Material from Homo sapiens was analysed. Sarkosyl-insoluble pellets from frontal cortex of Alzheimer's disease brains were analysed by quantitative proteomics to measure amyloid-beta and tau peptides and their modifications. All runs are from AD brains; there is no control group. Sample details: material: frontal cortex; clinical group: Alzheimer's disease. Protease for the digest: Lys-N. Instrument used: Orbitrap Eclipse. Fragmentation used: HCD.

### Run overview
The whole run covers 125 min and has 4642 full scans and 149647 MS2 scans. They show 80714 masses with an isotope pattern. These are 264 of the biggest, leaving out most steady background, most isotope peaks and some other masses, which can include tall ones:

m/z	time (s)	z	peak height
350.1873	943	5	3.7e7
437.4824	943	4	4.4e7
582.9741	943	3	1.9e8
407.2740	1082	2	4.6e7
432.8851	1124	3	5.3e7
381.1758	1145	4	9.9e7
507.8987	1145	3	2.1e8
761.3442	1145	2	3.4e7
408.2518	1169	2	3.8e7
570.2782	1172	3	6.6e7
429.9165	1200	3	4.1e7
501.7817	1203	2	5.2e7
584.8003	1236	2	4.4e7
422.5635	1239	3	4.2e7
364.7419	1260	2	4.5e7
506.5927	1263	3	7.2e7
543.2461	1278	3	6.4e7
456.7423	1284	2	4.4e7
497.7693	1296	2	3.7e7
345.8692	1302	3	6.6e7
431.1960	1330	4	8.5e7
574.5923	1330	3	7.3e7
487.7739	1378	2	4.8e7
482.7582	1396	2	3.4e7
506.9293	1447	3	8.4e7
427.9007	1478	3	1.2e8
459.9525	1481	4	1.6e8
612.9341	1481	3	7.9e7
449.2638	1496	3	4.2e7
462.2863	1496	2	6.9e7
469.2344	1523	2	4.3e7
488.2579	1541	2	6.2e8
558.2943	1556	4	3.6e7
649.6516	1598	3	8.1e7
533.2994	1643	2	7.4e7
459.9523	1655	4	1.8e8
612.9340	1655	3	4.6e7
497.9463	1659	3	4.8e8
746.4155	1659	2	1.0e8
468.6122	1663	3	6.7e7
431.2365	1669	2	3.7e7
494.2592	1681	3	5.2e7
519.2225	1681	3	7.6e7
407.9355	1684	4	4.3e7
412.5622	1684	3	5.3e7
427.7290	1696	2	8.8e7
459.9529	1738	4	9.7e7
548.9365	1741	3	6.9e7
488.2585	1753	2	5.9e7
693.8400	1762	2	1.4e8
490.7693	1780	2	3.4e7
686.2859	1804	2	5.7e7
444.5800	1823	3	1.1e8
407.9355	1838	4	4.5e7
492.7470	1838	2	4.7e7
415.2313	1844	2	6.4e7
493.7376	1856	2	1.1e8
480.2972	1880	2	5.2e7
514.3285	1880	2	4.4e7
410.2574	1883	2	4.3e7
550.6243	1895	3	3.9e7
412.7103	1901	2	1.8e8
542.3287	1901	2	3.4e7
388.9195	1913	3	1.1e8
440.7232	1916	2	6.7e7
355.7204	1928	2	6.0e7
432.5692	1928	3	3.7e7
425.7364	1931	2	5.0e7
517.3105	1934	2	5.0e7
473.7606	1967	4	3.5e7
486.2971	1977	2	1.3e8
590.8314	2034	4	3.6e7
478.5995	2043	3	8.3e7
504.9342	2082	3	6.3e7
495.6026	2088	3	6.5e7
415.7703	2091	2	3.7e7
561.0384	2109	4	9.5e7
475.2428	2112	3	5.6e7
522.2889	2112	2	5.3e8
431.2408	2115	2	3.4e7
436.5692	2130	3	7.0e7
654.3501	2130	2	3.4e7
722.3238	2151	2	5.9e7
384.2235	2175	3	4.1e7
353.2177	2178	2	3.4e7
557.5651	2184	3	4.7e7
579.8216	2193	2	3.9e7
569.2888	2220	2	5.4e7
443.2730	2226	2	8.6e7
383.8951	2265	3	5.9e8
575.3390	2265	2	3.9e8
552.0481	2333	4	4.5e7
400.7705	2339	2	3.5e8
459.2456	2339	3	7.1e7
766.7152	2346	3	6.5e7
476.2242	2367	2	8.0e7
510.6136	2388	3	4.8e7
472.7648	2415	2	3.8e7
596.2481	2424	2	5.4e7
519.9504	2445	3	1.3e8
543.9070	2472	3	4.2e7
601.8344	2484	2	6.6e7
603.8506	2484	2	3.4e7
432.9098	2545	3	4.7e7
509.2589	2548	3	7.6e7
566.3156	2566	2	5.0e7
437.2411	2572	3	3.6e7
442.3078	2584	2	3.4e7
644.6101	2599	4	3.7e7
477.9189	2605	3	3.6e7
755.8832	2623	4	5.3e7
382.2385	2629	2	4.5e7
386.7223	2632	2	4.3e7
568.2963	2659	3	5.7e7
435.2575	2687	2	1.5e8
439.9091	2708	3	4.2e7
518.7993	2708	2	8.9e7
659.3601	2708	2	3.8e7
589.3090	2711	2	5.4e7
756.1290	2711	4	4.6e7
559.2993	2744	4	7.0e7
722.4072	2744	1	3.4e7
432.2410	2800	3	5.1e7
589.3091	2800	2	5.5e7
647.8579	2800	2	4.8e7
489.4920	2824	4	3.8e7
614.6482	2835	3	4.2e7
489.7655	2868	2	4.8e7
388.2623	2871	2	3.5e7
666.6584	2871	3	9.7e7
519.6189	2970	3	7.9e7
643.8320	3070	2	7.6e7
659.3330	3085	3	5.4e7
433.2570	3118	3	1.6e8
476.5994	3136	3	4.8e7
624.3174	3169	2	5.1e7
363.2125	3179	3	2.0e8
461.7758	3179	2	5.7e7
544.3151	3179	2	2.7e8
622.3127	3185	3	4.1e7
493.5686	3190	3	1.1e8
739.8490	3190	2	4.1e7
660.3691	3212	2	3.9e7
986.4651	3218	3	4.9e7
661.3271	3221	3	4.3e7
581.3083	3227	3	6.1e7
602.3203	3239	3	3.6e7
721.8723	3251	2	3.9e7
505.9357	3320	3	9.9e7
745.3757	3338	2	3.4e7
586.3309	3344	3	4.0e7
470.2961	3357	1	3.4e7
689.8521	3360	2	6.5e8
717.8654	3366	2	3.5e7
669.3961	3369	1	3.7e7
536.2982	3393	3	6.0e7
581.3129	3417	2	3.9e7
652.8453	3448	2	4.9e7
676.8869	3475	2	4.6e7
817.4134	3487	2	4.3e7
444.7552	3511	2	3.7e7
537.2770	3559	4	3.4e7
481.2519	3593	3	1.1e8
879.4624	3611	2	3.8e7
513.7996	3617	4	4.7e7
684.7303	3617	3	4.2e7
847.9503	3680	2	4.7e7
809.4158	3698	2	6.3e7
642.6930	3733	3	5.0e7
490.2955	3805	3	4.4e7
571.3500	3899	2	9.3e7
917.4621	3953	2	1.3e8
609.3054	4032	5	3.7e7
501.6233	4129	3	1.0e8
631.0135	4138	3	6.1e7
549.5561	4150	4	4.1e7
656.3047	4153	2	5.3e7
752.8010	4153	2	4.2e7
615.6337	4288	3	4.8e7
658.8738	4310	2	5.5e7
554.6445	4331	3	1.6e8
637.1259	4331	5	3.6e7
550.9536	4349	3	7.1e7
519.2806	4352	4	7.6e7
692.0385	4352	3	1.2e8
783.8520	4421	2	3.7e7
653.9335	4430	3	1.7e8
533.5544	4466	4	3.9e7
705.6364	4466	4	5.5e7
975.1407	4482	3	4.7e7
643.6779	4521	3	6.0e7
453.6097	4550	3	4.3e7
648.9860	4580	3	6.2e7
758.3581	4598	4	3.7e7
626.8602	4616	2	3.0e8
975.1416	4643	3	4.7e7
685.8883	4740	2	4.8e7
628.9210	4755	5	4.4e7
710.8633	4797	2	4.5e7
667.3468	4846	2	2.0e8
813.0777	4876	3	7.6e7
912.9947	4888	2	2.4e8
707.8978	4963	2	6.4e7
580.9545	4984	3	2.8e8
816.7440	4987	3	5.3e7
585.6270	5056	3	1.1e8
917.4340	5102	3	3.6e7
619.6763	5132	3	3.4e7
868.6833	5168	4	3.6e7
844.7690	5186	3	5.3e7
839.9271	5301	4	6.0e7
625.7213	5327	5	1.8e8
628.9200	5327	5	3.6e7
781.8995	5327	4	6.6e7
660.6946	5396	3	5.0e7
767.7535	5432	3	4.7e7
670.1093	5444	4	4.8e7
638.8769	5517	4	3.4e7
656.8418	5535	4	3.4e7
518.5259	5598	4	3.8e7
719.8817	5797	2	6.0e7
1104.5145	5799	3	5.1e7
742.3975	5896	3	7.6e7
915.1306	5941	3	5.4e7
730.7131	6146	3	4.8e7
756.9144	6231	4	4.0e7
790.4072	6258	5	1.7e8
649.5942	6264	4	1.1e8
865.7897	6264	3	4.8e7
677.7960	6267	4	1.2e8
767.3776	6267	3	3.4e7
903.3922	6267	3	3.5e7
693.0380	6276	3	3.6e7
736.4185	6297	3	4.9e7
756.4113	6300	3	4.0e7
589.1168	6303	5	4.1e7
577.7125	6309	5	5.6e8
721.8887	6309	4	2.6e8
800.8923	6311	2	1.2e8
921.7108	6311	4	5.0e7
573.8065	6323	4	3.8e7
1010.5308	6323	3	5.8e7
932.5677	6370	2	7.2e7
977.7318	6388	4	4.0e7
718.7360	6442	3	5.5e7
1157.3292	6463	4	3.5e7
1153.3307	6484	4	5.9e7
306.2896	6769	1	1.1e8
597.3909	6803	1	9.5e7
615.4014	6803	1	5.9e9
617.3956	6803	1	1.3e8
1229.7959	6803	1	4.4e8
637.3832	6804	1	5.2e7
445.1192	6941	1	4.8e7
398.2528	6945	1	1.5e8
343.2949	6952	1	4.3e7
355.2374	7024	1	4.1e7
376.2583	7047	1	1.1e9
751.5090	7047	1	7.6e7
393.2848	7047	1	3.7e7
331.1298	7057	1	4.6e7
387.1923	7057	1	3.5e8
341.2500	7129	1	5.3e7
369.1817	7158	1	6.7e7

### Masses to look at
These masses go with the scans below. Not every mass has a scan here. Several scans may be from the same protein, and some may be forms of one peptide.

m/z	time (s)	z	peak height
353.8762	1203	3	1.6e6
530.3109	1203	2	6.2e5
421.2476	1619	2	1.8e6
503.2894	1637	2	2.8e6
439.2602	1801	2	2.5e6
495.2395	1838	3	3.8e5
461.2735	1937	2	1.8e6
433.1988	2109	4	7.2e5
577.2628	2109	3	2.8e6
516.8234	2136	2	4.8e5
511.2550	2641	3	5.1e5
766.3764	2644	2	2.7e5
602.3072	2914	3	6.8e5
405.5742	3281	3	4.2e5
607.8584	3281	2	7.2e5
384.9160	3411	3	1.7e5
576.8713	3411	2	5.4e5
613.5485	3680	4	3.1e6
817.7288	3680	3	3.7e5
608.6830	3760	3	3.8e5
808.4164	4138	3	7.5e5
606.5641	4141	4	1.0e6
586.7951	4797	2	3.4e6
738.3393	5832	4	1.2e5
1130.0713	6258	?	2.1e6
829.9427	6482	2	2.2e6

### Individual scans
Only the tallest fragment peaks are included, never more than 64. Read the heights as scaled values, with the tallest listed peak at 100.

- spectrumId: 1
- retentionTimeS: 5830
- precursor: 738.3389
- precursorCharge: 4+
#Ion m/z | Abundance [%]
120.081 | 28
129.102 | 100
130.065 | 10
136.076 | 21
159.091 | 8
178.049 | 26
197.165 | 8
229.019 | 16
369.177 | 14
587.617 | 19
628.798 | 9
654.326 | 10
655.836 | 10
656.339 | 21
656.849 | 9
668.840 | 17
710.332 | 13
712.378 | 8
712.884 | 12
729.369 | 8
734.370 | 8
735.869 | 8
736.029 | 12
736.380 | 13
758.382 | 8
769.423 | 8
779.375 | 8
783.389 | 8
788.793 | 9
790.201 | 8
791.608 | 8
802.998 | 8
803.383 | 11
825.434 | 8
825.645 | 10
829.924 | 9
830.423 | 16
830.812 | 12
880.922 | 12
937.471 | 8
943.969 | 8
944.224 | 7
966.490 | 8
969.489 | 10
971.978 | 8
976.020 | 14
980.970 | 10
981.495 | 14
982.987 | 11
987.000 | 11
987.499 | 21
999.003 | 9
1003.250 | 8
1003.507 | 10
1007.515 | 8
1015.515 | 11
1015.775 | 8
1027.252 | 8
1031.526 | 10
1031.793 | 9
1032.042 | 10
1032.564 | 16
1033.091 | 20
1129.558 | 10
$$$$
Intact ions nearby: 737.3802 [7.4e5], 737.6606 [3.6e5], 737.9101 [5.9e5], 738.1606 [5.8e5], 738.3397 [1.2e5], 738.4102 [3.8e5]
Interpreted peaks: no ion series assigned
Best hit: unknown

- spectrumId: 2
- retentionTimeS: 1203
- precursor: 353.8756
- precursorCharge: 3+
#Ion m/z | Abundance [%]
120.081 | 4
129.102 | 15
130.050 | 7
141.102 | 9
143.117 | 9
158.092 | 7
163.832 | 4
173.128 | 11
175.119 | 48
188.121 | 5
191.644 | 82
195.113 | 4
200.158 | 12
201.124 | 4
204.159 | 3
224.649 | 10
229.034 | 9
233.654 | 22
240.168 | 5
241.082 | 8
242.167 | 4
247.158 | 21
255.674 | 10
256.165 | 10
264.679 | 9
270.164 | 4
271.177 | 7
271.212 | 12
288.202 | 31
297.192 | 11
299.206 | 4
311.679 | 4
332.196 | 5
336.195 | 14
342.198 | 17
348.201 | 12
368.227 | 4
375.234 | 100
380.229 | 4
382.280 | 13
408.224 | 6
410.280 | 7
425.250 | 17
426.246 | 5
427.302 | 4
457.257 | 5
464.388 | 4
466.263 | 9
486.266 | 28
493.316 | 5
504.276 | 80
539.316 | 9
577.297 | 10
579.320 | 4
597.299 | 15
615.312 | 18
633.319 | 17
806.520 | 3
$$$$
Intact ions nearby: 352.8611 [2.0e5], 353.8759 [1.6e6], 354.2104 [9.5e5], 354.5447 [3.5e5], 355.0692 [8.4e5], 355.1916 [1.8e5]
Interpreted peaks: 175.119 = y1 +R, 288.202 = y2 +L, 375.234 = y3 +S, 188.121 = y3^2, 504.276 = y4 +E, 633.319 = y5 +E, 466.263 = y8^2 +KGI, 129.102 = b2^2 +KK, 427.302 = b4 +GI, 158.092 = y1-17, 271.177 = y2-17, 486.266 = y4-18, 615.312 = y5-18, 457.257 = y8-18^2, 240.168 = b2-17, 297.192 = b3-17, 539.316 = b5-17, 270.164 = b5-17^2, 348.201 = p-17^3, 173.128 = int(SL-28), 201.124 = int(SL), 299.206 = int(KGI)
Best hit: KKGIEESLR (0.99)
Protein: Hydroxyacyl-coenzyme A dehydrogenase, mitochondrial (HADH, Q16836)

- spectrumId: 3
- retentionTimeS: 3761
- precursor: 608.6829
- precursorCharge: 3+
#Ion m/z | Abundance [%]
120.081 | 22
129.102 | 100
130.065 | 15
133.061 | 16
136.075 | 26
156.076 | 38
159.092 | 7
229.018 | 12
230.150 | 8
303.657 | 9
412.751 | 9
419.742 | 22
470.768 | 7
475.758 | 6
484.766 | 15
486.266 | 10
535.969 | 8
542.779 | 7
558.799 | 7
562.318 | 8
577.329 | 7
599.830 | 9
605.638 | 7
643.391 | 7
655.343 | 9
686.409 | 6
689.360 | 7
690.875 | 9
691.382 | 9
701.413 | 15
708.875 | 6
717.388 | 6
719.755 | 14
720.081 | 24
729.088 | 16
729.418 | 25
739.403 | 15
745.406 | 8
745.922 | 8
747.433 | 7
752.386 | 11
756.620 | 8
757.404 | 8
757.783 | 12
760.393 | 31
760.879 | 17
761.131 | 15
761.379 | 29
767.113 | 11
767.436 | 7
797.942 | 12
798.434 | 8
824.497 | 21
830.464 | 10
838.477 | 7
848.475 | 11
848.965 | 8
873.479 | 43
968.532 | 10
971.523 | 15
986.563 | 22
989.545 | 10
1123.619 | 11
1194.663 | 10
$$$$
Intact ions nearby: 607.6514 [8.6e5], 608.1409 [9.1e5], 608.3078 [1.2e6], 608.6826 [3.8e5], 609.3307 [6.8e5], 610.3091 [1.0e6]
Interpreted peaks: 689.360 = y6, 760.393 = y7 +A, 873.479 = y8 +L, 986.563 = y9 +L, 1123.619 = y10 +H, 562.318 = y10^2, 1194.663 = y11 +A, 690.875 = y13^2 +SV, 747.433 = y14^2 +I, 797.942 = y15^2 +T, 848.475 = y16^2 +T, 230.150 = b2 +KT, 701.413 = b7, 838.477 = b8 +H, 419.742 = b8^2, 691.382 = y13^2 isotope
Best hit: KTTISVAHLLAARQDLS (0.99)
Protein: Protein FAM98A (FAM98A, Q8NCA5)

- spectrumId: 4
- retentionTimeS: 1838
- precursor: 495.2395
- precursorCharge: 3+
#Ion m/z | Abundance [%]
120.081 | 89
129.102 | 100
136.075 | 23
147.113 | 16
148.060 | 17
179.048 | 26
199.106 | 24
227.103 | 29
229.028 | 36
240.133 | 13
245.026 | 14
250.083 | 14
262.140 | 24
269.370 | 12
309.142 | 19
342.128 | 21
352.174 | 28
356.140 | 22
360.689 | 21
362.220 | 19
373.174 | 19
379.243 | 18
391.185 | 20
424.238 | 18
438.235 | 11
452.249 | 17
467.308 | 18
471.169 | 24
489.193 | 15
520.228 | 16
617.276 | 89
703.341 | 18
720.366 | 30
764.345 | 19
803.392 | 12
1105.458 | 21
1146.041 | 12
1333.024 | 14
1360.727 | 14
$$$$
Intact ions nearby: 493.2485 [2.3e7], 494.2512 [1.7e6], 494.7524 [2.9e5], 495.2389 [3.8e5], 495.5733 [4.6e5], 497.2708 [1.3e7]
Interpreted peaks: 147.113 = y1 +K, 262.140 = y2 +D, 391.185 = y3 +E, 520.228 = y4 +E, 617.276 = y5 +P, 309.142 = y5^2, 764.345 = y6 +F, 1105.458 = y9 +PED, 379.243 = b3 +KLH, 720.366 = b6 +PED, 360.689 = b6^2, 129.102 = y1-18, 373.174 = y3-18, 362.220 = b3-17, 703.341 = b6-17, 352.174 = b6-17^2, 199.106 = int(PE-28), 227.103 = int(PE), 342.128 = int(PED), 471.169 = int(PEED), 120.081 = imm. F
Best hit: KLHPEDFPEEDK (0.99)
Protein: NADH dehydrogenase [ubiquinone] 1 subunit C2 (NDUFC2, O95298)

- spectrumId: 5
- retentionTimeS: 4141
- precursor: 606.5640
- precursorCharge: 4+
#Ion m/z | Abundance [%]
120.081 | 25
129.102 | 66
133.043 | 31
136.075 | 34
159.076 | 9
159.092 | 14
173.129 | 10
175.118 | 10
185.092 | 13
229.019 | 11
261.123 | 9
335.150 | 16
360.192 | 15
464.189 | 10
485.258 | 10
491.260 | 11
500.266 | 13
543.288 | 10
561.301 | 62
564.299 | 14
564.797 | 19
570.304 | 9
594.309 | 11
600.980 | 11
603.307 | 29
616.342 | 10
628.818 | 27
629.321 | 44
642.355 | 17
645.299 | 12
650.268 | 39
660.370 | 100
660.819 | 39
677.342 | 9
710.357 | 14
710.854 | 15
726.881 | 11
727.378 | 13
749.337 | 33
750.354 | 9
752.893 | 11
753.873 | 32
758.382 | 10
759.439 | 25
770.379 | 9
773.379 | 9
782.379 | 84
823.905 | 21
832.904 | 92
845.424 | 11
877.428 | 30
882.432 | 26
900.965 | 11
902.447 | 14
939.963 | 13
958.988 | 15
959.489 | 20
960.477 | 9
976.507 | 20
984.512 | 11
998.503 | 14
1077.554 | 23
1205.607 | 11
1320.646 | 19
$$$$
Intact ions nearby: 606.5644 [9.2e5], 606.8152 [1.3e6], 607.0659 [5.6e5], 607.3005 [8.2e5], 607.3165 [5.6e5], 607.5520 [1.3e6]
Interpreted peaks: 175.118 = y1 +R, 335.150 = y2 +C(cam), 464.189 = y3 +E, 650.268 = y4 +W, 749.337 = y5 +V, 877.428 = y6 +K, 976.507 = y7 +V, 1077.554 = y8 +T, 1205.607 = y9 +Q, 603.307 = y9^2, 1320.646 = y10 +D, 660.819 = y10^2, 710.357 = y11^2 +V, 753.873 = y12^2 +S, 782.379 = y13^2 +G, 832.904 = y14^2 +T, 882.432 = y15^2 +V, 561.301 = b5, 660.370 = b6 +V, 759.439 = b7 +V, 959.489 = y7-17, 594.309 = y9-18^2, 773.379 = y13-18^2, 823.905 = y14-18^2, 543.288 = b5-18, 642.355 = b6-18, 159.076 = int(TG), 261.123 = int(PY), 360.192 = int(PYV), 133.043 = imm. C(cam), 136.075 = imm. Y, 159.092 = imm. W, 710.854 = y11^2 isotope
Best hit: KTAPYVVTGSVDQTVKVWEC(cam)R (0.99)
Protein: Platelet-activating factor acetylhydrolase IB subunit beta (PAFAH1B1, P43034)

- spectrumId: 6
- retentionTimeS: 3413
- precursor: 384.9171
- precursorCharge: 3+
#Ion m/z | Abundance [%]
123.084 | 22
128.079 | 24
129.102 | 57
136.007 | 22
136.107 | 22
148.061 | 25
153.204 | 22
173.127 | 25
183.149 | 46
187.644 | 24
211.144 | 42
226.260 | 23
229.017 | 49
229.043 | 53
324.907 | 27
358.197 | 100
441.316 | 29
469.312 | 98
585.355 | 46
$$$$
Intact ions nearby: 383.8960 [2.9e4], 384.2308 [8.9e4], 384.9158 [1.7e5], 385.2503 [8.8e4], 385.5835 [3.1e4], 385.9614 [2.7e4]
Interpreted peaks: 148.061 = y1 +E, 358.197 = y3 +PL, 585.355 = y5 +VK, 469.312 = b4, 441.316 = a4
Best hit: KLNLVVKPLE (0.90)
Protein: Ubiquitin-like protein 4A (UBL4A, P11441)

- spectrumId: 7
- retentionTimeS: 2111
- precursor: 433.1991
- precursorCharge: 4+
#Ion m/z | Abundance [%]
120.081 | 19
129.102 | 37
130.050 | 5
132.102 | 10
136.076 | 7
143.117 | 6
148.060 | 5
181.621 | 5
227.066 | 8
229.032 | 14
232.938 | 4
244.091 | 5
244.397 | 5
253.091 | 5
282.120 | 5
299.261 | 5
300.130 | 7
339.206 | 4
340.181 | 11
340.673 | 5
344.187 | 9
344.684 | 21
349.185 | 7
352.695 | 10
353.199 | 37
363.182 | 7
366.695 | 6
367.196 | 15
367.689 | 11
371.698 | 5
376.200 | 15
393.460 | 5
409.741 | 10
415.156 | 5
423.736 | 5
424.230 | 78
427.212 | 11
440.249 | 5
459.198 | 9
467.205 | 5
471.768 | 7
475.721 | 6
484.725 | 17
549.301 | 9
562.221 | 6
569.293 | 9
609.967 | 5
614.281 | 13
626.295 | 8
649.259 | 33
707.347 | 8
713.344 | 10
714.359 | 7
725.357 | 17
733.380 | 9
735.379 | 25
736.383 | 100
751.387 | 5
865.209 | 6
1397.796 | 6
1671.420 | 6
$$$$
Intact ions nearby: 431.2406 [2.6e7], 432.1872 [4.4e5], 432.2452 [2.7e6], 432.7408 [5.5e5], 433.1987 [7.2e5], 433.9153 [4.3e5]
Interpreted peaks: 300.130 = y3 +HSG, 415.156 = y4 +D, 562.221 = y5 +F, 649.259 = y6 +S, 424.230 = b4, 626.295 = b6 +DS, 725.357 = b7 +V, 363.182 = b7^2, 427.212 = b8^2 +Q, 484.725 = b9^2 +D, 282.120 = y3-18, 707.347 = b7-18, 475.721 = b9-18^2, 120.081 = imm. F
Best hit: KGHTDSVQDISFDHSG (0.99)
Protein: Platelet-activating factor acetylhydrolase IB subunit beta (PAFAH1B1, P43034)

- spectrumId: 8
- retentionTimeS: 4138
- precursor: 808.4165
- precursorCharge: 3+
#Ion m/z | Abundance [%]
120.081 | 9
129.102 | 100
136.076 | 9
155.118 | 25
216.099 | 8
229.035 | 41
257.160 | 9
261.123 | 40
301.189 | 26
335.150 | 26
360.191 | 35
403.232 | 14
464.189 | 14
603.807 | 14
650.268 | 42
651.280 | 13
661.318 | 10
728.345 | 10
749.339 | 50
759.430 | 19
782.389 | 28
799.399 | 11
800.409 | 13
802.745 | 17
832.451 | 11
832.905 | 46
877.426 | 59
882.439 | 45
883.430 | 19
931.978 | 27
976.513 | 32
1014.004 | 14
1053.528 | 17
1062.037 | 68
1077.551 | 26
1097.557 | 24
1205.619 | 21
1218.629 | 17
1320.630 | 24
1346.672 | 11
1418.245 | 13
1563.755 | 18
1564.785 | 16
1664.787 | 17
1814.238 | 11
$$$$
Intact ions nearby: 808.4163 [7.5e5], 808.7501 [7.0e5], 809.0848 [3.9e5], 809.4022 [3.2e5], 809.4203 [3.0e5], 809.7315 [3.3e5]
Same neutral mass as scan 5, at another charge and at about the same time. Shared peaks include that scan's y6, y7, y8, y9, y10, y13^2, y14^2 and y15^2.
Interpreted peaks: 335.150 = y2 +C(cam)R, 464.189 = y3 +E, 650.268 = y4 +W, 749.339 = y5 +V, 877.426 = y6 +K, 976.513 = y7 +V, 1077.551 = y8 +T, 1205.619 = y9 +Q, 1320.630 = y10 +D, 1563.755 = y13 +GSV, 782.389 = y13^2, 1664.787 = y14 +T, 832.905 = y14^2, 882.439 = y15^2 +V, 931.978 = y16^2 +V, 1062.037 = y18^2 +PY, 1097.557 = y19^2 +A, 301.189 = b3 +KTA, 759.430 = b7, 1218.629 = b12, 1346.672 = b13 +Q, 1053.528 = y18-17^2, 802.745 = p-17^3, 261.123 = int(PY), 360.191 = int(PYV), 136.076 = imm. Y
Best hit: KTAPYVVTGSVDQTVKVWEC(cam)R (0.99)
Protein: Platelet-activating factor acetylhydrolase IB subunit beta (PAFAH1B1, P43034)

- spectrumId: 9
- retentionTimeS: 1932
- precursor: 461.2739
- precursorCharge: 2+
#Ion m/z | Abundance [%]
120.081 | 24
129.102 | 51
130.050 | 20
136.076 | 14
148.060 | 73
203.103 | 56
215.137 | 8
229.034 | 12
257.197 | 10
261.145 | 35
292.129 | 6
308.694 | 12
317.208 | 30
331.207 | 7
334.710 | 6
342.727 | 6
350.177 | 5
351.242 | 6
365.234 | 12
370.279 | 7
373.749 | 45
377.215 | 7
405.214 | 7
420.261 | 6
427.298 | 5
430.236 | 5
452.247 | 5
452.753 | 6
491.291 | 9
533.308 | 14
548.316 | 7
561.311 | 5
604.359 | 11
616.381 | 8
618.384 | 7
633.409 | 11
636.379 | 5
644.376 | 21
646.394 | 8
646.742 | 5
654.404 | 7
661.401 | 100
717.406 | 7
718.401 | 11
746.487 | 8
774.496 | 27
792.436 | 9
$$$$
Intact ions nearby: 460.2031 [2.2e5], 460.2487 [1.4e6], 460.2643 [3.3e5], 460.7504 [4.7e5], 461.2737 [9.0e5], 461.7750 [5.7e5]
Interpreted peaks: 148.060 = y1 +E, 261.145 = y2 +L, 257.197 = b2 +KK, 420.261 = b3 +Y, 491.291 = b4 +A, 548.316 = b5 +G, 661.401 = b6 +L, 331.207 = b6^2, 774.496 = b7 +L, 130.050 = y1-18, 644.376 = b6-17, 633.409 = a6, 746.487 = a7, 452.753 = p-17^2, 292.129 = int(YAG), 405.214 = int(YAGL), 136.076 = imm. Y
Best hit: KKYAGLLE (0.99)
Protein: Platelet-activating factor acetylhydrolase IB subunit beta (PAFAH1B1, P43034)

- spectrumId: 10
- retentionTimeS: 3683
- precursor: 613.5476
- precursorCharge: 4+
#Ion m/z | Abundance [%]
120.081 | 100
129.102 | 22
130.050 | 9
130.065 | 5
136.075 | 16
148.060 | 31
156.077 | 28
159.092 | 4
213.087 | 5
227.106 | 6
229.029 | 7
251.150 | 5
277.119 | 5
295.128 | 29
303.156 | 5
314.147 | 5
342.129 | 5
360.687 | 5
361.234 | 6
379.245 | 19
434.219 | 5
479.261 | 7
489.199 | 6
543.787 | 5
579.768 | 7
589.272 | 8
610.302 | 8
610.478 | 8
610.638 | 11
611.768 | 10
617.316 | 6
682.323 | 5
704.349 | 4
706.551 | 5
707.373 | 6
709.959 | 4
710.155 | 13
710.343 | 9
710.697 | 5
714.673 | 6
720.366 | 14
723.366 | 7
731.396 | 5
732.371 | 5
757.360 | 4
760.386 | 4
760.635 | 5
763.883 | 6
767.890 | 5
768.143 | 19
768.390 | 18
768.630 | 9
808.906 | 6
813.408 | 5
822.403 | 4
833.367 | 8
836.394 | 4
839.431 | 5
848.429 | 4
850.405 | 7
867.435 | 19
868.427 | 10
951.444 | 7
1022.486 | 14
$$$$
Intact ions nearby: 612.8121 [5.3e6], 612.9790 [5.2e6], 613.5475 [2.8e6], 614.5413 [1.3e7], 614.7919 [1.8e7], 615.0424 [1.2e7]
Relative to scan 4, this peptide measures about 967.46 Da heavier. Shared peaks include scan 4's b3, b6 and b6^2.
Interpreted peaks: 148.060 = y1 +E, 295.128 = y2 +F, 379.245 = b3 +KLH, 720.366 = b6 +PED, 360.687 = b6^2, 867.435 = b7 +F, 434.219 = b7^2, 1022.486 = b17^2, 130.050 = y1-18, 277.119 = y2-18, 361.234 = b3-18, 850.405 = b7-17, 251.150 = int(LH), 342.129 = int(PED), 489.199 = int(PEDF), 120.081 = imm. F, 136.075 = imm. Y
Best hit: KLHPEDFPEEDKKTYGEIFE (0.90)
Protein: NADH dehydrogenase [ubiquinone] 1 subunit C2 (NDUFC2, O95298)

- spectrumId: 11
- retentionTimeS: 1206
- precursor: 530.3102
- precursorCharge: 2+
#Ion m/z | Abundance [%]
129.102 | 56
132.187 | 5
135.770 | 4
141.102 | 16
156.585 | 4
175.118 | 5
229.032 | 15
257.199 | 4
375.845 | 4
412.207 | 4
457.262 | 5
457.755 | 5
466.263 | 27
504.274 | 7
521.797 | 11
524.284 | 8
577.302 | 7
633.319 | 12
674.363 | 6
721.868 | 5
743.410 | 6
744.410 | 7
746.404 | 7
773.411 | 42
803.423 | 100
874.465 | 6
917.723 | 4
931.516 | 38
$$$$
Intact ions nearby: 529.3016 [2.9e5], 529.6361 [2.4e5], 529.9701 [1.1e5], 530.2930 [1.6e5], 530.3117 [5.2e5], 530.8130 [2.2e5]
The same neutral mass as scan 2, at another charge and at about the same time. Shared peaks include that scan's y1, y4, y5 and y8^2.
Interpreted peaks: 175.118 = y1 +R, 504.274 = y4 +ESL, 633.319 = y5 +E, 746.404 = y6 +I, 803.423 = y7 +G, 931.516 = y8 +K, 466.263 = y8^2, 257.199 = b2 +KK, 457.262 = y8-18^2, 457.755 = y8-17^2, 521.797 = p-17^2
Best hit: KKGIEESLR (0.99)
Protein: Hydroxyacyl-coenzyme A dehydrogenase, mitochondrial (HADH, Q16836)

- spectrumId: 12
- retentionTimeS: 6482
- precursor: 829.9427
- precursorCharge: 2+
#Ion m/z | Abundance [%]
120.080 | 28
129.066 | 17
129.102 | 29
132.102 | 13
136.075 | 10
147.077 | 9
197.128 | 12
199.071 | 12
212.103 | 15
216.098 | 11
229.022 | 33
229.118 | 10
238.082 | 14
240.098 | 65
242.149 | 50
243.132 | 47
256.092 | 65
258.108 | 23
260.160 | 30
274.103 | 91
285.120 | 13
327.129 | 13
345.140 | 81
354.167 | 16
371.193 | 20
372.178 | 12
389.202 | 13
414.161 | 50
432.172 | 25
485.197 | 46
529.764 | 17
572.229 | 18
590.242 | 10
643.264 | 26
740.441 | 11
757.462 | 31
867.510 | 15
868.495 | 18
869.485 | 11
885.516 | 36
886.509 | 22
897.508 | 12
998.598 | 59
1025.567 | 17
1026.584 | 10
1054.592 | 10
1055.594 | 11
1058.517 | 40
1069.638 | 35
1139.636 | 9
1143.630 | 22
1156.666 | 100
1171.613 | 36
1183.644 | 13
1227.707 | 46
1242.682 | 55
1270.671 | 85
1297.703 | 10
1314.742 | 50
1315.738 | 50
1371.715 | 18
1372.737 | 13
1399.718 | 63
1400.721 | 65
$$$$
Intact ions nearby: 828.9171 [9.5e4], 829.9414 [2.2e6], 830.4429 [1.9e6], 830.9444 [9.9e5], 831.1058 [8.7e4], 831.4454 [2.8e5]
Interpreted peaks: 132.102 = y1 +L, 260.160 = y2 +Q, 389.202 = y3 +E, 757.462 = y6 +RLV, 885.516 = y7 +Q, 998.598 = y8 +L, 1069.638 = y9 +A, 1156.666 = y10 +S, 1227.707 = y11 +A, 1314.742 = y12 +S, 274.103 = b3 +(ac)-SSG, 345.140 = b4 +A, 432.172 = b5 +S, 590.242 = b7 +AS, 1058.517 = b11, 529.764 = b11^2, 1171.613 = b12 +L, 1270.671 = b13 +V, 1399.718 = b14 +E, 242.149 = y2-18, 243.132 = y2-17, 371.193 = y3-18, 372.178 = y3-17, 867.510 = y7-18, 868.495 = y7-17, 1139.636 = y10-17, 1297.703 = y12-17, 199.071 = b2-18, 256.092 = b3-18, 327.129 = b4-18, 414.161 = b5-18, 485.197 = b6-18, 572.229 = b7-18, 643.264 = b8-18, 1242.682 = a13, 1371.715 = a14, 129.066 = int(GA), 216.098 = int(SGA), 229.118 = int(VE), 240.098 = int(EQ-18), 258.108 = int(EQ), 1315.738 = y12 isotope, 1400.721 = b14 isotope
Best hit: (ac)-SSGASASALQRLVEQL (0.90)
Protein: Guanine nucleotide-binding protein G(I)/G(S)/G(O) subunit gamma-10 (GNG10, P50151)

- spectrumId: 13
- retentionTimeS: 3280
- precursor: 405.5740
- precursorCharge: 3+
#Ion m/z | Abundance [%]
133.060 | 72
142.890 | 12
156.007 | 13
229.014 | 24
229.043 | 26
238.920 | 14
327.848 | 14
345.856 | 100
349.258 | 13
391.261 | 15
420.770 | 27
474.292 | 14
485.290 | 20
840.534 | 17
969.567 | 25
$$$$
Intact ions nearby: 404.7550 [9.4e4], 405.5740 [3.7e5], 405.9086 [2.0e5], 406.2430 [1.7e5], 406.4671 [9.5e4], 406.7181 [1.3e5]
Interpreted peaks: 133.060 = y1 +N, 840.534 = b7, 420.770 = b7^2, 969.567 = b8 +E, 485.290 = b8^2
Best hit: KRTLLIDELN (0.90)
Protein: Anillin (ANLN, Q9NQW6)

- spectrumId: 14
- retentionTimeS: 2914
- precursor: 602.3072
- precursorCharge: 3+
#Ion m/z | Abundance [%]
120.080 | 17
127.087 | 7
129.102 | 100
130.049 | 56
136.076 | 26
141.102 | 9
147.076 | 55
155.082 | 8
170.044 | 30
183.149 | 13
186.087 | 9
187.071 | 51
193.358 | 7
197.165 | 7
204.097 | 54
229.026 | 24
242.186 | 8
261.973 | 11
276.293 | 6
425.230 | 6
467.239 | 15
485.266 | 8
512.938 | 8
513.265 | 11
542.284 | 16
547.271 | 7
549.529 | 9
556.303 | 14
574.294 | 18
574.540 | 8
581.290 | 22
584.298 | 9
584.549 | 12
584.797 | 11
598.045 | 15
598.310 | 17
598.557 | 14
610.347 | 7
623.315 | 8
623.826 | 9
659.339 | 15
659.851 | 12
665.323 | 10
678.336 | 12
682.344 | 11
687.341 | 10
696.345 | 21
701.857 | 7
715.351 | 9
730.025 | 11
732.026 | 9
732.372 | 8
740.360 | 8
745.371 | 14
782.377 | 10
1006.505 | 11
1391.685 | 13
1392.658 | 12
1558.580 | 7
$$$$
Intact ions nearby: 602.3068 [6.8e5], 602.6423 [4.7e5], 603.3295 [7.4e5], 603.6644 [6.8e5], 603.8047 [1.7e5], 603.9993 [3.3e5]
Interpreted peaks: 147.076 = y1 +Q, 204.097 = y2 +G, 782.377 = y15^2, 242.186 = b2 +KL, 485.266 = b4 +NE, 556.303 = b5 +A, 1391.685 = b13, 696.345 = b13^2, 130.049 = y1-17, 186.087 = y2-18, 187.071 = y2-17, 687.341 = b13-18^2, 120.080 = imm. F
Best hit: KLNEAKEEFTSGGPLGQ (0.90)
Protein: Platelet-activating factor acetylhydrolase IB subunit beta (PAFAH1B1, P43034)

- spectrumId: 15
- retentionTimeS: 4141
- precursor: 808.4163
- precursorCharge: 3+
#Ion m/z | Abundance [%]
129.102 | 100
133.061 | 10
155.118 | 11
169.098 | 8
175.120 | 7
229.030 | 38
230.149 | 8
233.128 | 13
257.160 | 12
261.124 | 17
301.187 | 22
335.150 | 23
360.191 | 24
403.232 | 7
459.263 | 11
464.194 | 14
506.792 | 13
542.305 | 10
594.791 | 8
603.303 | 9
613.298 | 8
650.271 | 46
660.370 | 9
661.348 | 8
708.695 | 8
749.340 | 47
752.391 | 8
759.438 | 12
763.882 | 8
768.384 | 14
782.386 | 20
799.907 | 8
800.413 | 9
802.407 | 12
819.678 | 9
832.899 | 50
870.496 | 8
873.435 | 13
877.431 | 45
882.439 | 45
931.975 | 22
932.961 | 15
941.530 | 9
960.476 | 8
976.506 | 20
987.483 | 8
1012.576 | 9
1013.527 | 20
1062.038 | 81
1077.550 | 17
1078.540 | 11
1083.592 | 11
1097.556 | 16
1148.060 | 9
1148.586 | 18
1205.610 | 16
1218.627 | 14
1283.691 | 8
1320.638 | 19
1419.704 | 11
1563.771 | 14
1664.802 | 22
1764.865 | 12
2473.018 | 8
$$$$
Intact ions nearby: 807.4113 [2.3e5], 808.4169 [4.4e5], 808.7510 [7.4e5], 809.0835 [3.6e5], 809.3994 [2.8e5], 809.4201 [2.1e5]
The same neutral mass as scan 5, at another charge and at about the same time. Shared peaks include scan 5's y7, y8, y9, y9^2, y10, y13^2, y14^2 and y15^2.
Interpreted peaks: 175.120 = y1 +R, 335.150 = y2 +C(cam), 464.194 = y3 +E, 650.271 = y4 +W, 749.340 = y5 +V, 877.431 = y6 +K, 976.506 = y7 +V, 1077.550 = y8 +T, 1205.610 = y9 +Q, 603.303 = y9^2, 1320.638 = y10 +D, 1419.704 = y11 +V, 1563.771 = y13 +GS, 782.386 = y13^2, 1664.802 = y14 +T, 832.899 = y14^2, 882.439 = y15^2 +V, 931.975 = y16^2 +V, 1062.038 = y18^2 +PY, 1097.556 = y19^2 +A, 1148.060 = y20^2 +T, 230.149 = b2 +KT, 301.187 = b3 +A, 660.370 = b6 +PYV, 759.438 = b7 +V, 459.263 = b9^2 +TG, 1218.627 = b12 +SVD, 594.791 = y9-17^2, 873.435 = y15-18^2, 802.407 = p-18^3, 169.098 = int(AP), 233.128 = int(PY-28), 261.124 = int(PY), 360.191 = int(PYV)
Best hit: KTAPYVVTGSVDQTVKVWEC(cam)R (0.99)
Protein: Platelet-activating factor acetylhydrolase IB subunit beta (PAFAH1B1, P43034)

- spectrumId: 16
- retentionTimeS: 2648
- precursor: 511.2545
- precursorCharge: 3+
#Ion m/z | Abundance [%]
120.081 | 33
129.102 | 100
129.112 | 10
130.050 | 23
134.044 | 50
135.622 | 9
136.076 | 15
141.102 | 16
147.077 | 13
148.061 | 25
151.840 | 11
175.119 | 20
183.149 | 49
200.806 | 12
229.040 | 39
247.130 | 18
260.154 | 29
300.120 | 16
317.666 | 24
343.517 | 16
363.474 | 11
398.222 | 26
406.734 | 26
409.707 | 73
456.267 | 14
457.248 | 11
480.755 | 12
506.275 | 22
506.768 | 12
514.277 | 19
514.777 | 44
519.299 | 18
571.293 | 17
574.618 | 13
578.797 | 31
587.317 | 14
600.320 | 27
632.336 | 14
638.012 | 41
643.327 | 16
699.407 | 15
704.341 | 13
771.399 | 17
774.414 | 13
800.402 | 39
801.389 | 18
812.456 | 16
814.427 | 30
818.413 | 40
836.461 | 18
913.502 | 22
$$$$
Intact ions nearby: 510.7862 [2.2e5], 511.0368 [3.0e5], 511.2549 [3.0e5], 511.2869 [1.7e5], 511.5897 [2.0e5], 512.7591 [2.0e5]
Interpreted peaks: 134.044 = y1 +D, 247.130 = y2 +L, 129.102 = b2^2 +KK, 699.407 = b6, 814.427 = b7 +D, 913.502 = b8 +V, 457.248 = b8^2, 514.277 = b9^2 +N, 578.797 = b10^2 +E, 643.327 = b11^2 +E
Best hit: KKEAELDVNEELD (0.99)
Protein: Platelet-activating factor acetylhydrolase IB subunit beta (PAFAH1B1, P43034)

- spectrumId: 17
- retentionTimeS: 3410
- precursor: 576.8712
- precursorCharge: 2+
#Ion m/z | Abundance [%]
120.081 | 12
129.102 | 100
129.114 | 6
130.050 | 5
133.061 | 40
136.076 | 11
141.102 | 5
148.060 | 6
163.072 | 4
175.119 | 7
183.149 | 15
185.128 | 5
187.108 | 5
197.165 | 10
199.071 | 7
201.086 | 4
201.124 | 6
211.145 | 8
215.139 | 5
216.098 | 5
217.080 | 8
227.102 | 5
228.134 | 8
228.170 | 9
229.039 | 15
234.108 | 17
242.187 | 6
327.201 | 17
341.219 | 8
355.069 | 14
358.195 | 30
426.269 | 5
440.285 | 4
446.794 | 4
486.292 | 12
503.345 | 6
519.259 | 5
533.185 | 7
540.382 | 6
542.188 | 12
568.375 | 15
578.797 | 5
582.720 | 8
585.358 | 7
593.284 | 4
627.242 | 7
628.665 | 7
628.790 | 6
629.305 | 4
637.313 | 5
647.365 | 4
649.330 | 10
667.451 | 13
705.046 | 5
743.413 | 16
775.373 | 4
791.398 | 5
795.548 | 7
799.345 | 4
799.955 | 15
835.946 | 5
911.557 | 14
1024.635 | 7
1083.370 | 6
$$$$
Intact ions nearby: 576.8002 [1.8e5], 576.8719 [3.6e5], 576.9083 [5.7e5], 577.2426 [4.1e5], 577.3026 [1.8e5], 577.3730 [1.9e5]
The same neutral mass as scan 6, at another charge and at about the same time. Recurring here: that scan's y1, y3 and y5.
Interpreted peaks: 148.060 = y1 +E, 358.195 = y3 +PL, 486.292 = y4 +K, 585.358 = y5 +V, 911.557 = y8 +NLV, 1024.635 = y9 +L, 242.187 = b2 +KL, 568.375 = b5 +NLV, 667.451 = b6 +V, 795.548 = b7 +K, 446.794 = b8^2 +P, 503.345 = b9^2 +L, 130.050 = y1-18, 327.201 = int(NLV), 341.219 = int(LNL), 426.269 = int(NLVV), 440.285 = int(LNLV)
Best hit: KLNLVVKPLE (0.99)
Protein: Ubiquitin-like protein 4A (UBL4A, P11441)

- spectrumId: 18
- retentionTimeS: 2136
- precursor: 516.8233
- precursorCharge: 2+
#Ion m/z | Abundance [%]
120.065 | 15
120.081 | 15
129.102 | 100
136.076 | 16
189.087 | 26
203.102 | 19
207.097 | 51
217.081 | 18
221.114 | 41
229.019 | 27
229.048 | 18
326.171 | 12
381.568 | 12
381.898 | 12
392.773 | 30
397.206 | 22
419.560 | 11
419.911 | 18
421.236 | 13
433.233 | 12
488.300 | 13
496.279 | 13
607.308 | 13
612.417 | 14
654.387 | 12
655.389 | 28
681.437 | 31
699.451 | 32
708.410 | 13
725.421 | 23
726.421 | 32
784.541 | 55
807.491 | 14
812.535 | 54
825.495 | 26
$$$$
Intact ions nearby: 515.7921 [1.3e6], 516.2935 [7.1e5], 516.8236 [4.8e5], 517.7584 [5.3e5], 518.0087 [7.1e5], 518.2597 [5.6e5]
Interpreted peaks: 120.065 = y1 +T, 221.114 = y2 +T, 612.417 = b5, 699.451 = b6 +S, 812.535 = b7 +I, 203.102 = y2-18, 681.437 = b6-18, 784.541 = a7
Best hit: KRLLTSITT (0.99)
Protein: Anillin (ANLN, Q9NQW6)

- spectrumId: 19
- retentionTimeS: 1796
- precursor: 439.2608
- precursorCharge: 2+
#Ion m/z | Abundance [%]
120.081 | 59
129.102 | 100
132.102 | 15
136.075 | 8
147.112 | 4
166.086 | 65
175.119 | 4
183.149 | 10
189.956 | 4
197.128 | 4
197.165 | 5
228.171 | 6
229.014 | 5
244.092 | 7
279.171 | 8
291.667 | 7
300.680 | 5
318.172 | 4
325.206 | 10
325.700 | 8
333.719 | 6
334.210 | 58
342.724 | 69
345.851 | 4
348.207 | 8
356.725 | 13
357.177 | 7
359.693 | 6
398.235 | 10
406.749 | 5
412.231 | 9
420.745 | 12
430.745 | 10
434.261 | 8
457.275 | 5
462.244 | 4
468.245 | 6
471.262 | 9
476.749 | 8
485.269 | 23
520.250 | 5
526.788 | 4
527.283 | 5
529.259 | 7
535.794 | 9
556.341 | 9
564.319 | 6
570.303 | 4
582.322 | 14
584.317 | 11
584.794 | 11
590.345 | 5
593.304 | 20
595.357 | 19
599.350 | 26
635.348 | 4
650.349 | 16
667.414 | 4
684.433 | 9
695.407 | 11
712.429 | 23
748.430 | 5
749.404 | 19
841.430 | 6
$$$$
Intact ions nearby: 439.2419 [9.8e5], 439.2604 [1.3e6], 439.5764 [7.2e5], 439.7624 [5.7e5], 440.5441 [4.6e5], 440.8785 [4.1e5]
Interpreted peaks: no ion series assigned
Best hit: unassigned

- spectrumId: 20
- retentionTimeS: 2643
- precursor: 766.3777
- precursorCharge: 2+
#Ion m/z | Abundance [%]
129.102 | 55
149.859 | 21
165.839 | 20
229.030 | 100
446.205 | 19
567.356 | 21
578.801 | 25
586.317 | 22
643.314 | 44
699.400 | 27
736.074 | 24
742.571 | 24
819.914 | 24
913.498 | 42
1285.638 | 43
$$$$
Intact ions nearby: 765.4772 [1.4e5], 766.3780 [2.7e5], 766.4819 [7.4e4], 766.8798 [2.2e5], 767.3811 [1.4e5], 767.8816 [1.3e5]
The same neutral mass as scan 16, in a different charge state and at about the same time. The peaks in common include scan 16's b6, b8, b10^2 and b11^2.
Interpreted peaks: 586.317 = b5, 699.400 = b6 +L, 913.498 = b8 +DV, 578.801 = b10^2 +NE, 1285.638 = b11 +E, 643.314 = b11^2
Best hit: KKEAELDVNEELD (0.90)
Protein: Platelet-activating factor acetylhydrolase IB subunit beta (PAFAH1B1, P43034)

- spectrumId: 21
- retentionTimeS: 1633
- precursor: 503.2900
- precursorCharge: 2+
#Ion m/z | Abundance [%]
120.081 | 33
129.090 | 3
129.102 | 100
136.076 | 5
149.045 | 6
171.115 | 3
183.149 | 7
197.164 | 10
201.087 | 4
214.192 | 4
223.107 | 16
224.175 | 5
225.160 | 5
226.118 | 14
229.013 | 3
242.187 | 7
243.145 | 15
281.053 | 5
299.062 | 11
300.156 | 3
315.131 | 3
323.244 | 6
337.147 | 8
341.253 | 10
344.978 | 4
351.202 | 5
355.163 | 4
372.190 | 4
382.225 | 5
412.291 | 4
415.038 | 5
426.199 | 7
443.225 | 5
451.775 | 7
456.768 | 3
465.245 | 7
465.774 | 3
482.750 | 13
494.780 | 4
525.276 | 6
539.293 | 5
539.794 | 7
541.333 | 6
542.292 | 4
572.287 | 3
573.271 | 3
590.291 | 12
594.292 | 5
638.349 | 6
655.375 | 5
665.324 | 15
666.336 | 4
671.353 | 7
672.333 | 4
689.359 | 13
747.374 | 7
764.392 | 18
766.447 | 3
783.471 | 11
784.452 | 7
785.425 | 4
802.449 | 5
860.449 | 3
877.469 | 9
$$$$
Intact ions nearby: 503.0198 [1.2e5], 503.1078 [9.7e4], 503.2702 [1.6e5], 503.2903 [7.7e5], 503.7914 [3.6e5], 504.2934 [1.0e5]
Interpreted peaks: 223.107 = y2 +FG, 351.202 = y3 +K, 465.245 = y4 +N, 594.292 = y5 +E, 665.324 = y6 +A, 764.392 = y7 +V, 877.469 = y8 +L, 242.187 = b2 +KL, 341.253 = b3 +V, 412.291 = b4 +A, 541.333 = b5 +E, 655.375 = b6 +N, 783.471 = b7 +K, 465.774 = b8^2 +F, 860.449 = y8-17, 224.175 = b2-18, 225.160 = b2-17, 323.244 = b3-18, 638.349 = b6-17, 766.447 = b7-17, 456.768 = b8-18^2, 214.192 = a2, 494.780 = p-17^2, 300.156 = int(VAE), 315.131 = int(AEN), 443.225 = int(AENK), 120.081 = imm. F
Best hit: KLVAENKFG (0.99)
Protein: Hydroxyacyl-coenzyme A dehydrogenase, mitochondrial (HADH, Q16836)

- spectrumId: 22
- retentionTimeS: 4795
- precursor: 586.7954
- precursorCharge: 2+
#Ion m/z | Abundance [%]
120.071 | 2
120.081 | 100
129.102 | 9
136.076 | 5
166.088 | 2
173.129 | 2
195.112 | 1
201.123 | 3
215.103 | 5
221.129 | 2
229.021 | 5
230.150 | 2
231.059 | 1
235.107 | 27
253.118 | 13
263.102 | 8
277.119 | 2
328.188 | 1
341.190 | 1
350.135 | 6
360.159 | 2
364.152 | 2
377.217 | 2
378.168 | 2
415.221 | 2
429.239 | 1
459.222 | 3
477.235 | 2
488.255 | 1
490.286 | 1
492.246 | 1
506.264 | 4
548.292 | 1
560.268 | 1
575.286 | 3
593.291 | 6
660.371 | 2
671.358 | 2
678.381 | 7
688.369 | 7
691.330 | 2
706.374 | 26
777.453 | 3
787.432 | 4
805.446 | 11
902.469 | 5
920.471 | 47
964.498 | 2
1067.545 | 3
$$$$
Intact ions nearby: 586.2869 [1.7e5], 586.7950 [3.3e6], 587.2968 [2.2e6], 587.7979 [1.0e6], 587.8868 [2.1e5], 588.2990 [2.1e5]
Interpreted peaks: 253.118 = y2 +FS, 230.150 = b2 +KT, 377.217 = b3 +F, 506.264 = b4 +E, 593.291 = b5 +S, 706.374 = b6 +L, 805.446 = b7 +V, 920.471 = b8 +D, 1067.545 = b9 +F, 235.107 = y2-18, 350.135 = y3-18, 488.255 = b4-18, 575.286 = b5-18, 688.369 = b6-18, 787.432 = b7-18, 902.469 = b8-18, 678.381 = a6, 777.453 = a7, 173.129 = int(SL-28), 201.123 = int(SL), 215.103 = int(VD), 263.102 = int(DF), 277.119 = int(FE), 328.188 = int(LVD), 364.152 = int(FES), 378.168 = int(TFE), 415.221 = int(SLVD), 477.235 = int(FESL), 120.081 = imm. F
Best hit: KTFESLVDFS (0.99)
Protein: Hydroxyacyl-coenzyme A dehydrogenase, mitochondrial (HADH, Q16836)

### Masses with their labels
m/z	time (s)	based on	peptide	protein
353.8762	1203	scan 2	KKGIEESLR	HADH
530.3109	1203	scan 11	KKGIEESLR	HADH
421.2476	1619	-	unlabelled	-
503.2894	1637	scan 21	KLVAENKFG	HADH
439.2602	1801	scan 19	unlabelled	-
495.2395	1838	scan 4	KLHPEDFPEEDK	NDUFC2
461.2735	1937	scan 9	KKYAGLLE	PAFAH1B1
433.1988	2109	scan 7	KGHTDSVQDISFDHSG	PAFAH1B1
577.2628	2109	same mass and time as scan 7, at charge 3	KGHTDSVQDISFDHSG	PAFAH1B1
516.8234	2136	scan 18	KRLLTSITT	ANLN
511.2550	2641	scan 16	KKEAELDVNEELD	PAFAH1B1
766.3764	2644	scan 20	KKEAELDVNEELD	PAFAH1B1
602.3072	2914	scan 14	KLNEAKEEFTSGGPLGQ	PAFAH1B1
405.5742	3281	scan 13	KRTLLIDELN	ANLN
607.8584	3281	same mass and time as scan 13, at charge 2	KRTLLIDELN	ANLN
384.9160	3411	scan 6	KLNLVVKPLE	UBL4A
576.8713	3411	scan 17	KLNLVVKPLE	UBL4A
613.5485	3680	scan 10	KLHPEDFPEEDKKTYGEIFE	NDUFC2
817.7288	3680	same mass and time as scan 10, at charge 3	KLHPEDFPEEDKKTYGEIFE	NDUFC2
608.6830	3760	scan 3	KTTISVAHLLAARQDLS	FAM98A
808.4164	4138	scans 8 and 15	KTAPYVVTGSVDQTVKVWEC(cam)R	PAFAH1B1
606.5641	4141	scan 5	KTAPYVVTGSVDQTVKVWEC(cam)R	PAFAH1B1
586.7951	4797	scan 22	KTFESLVDFS	HADH
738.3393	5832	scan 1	unlabelled	-
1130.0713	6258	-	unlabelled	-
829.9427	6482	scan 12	(ac)-SSGASASALQRLVEQL	GNG10

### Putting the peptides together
- Scans 2, 11, 21 and 22: 3 peptides of Hydroxyacyl-coenzyme A dehydrogenase, mitochondrial (HADH, Q16836). These scans cover residues 67-75, 192-201 and 295-303 of its 314 residues.
- Scans 4 and 10: 2 peptides of NADH dehydrogenase [ubiquinone] 1 subunit C2 (NDUFC2, O95298). These scans cover residues 94-113 of its 119 residues.
- Scans 5, 7, 8, 9, 14, 15, 16 and 20: 5 peptides of Platelet-activating factor acetylhydrolase IB subunit beta (PAFAH1B1, P43034). These scans cover residues 32-52, 71-87, 147-162 and 390-410 of its 410 residues.
- Scans 13 and 18: 2 peptides of Anillin (ANLN, Q9NQW6). These scans cover residues 769-778 and 908-916 of its 1124 residues.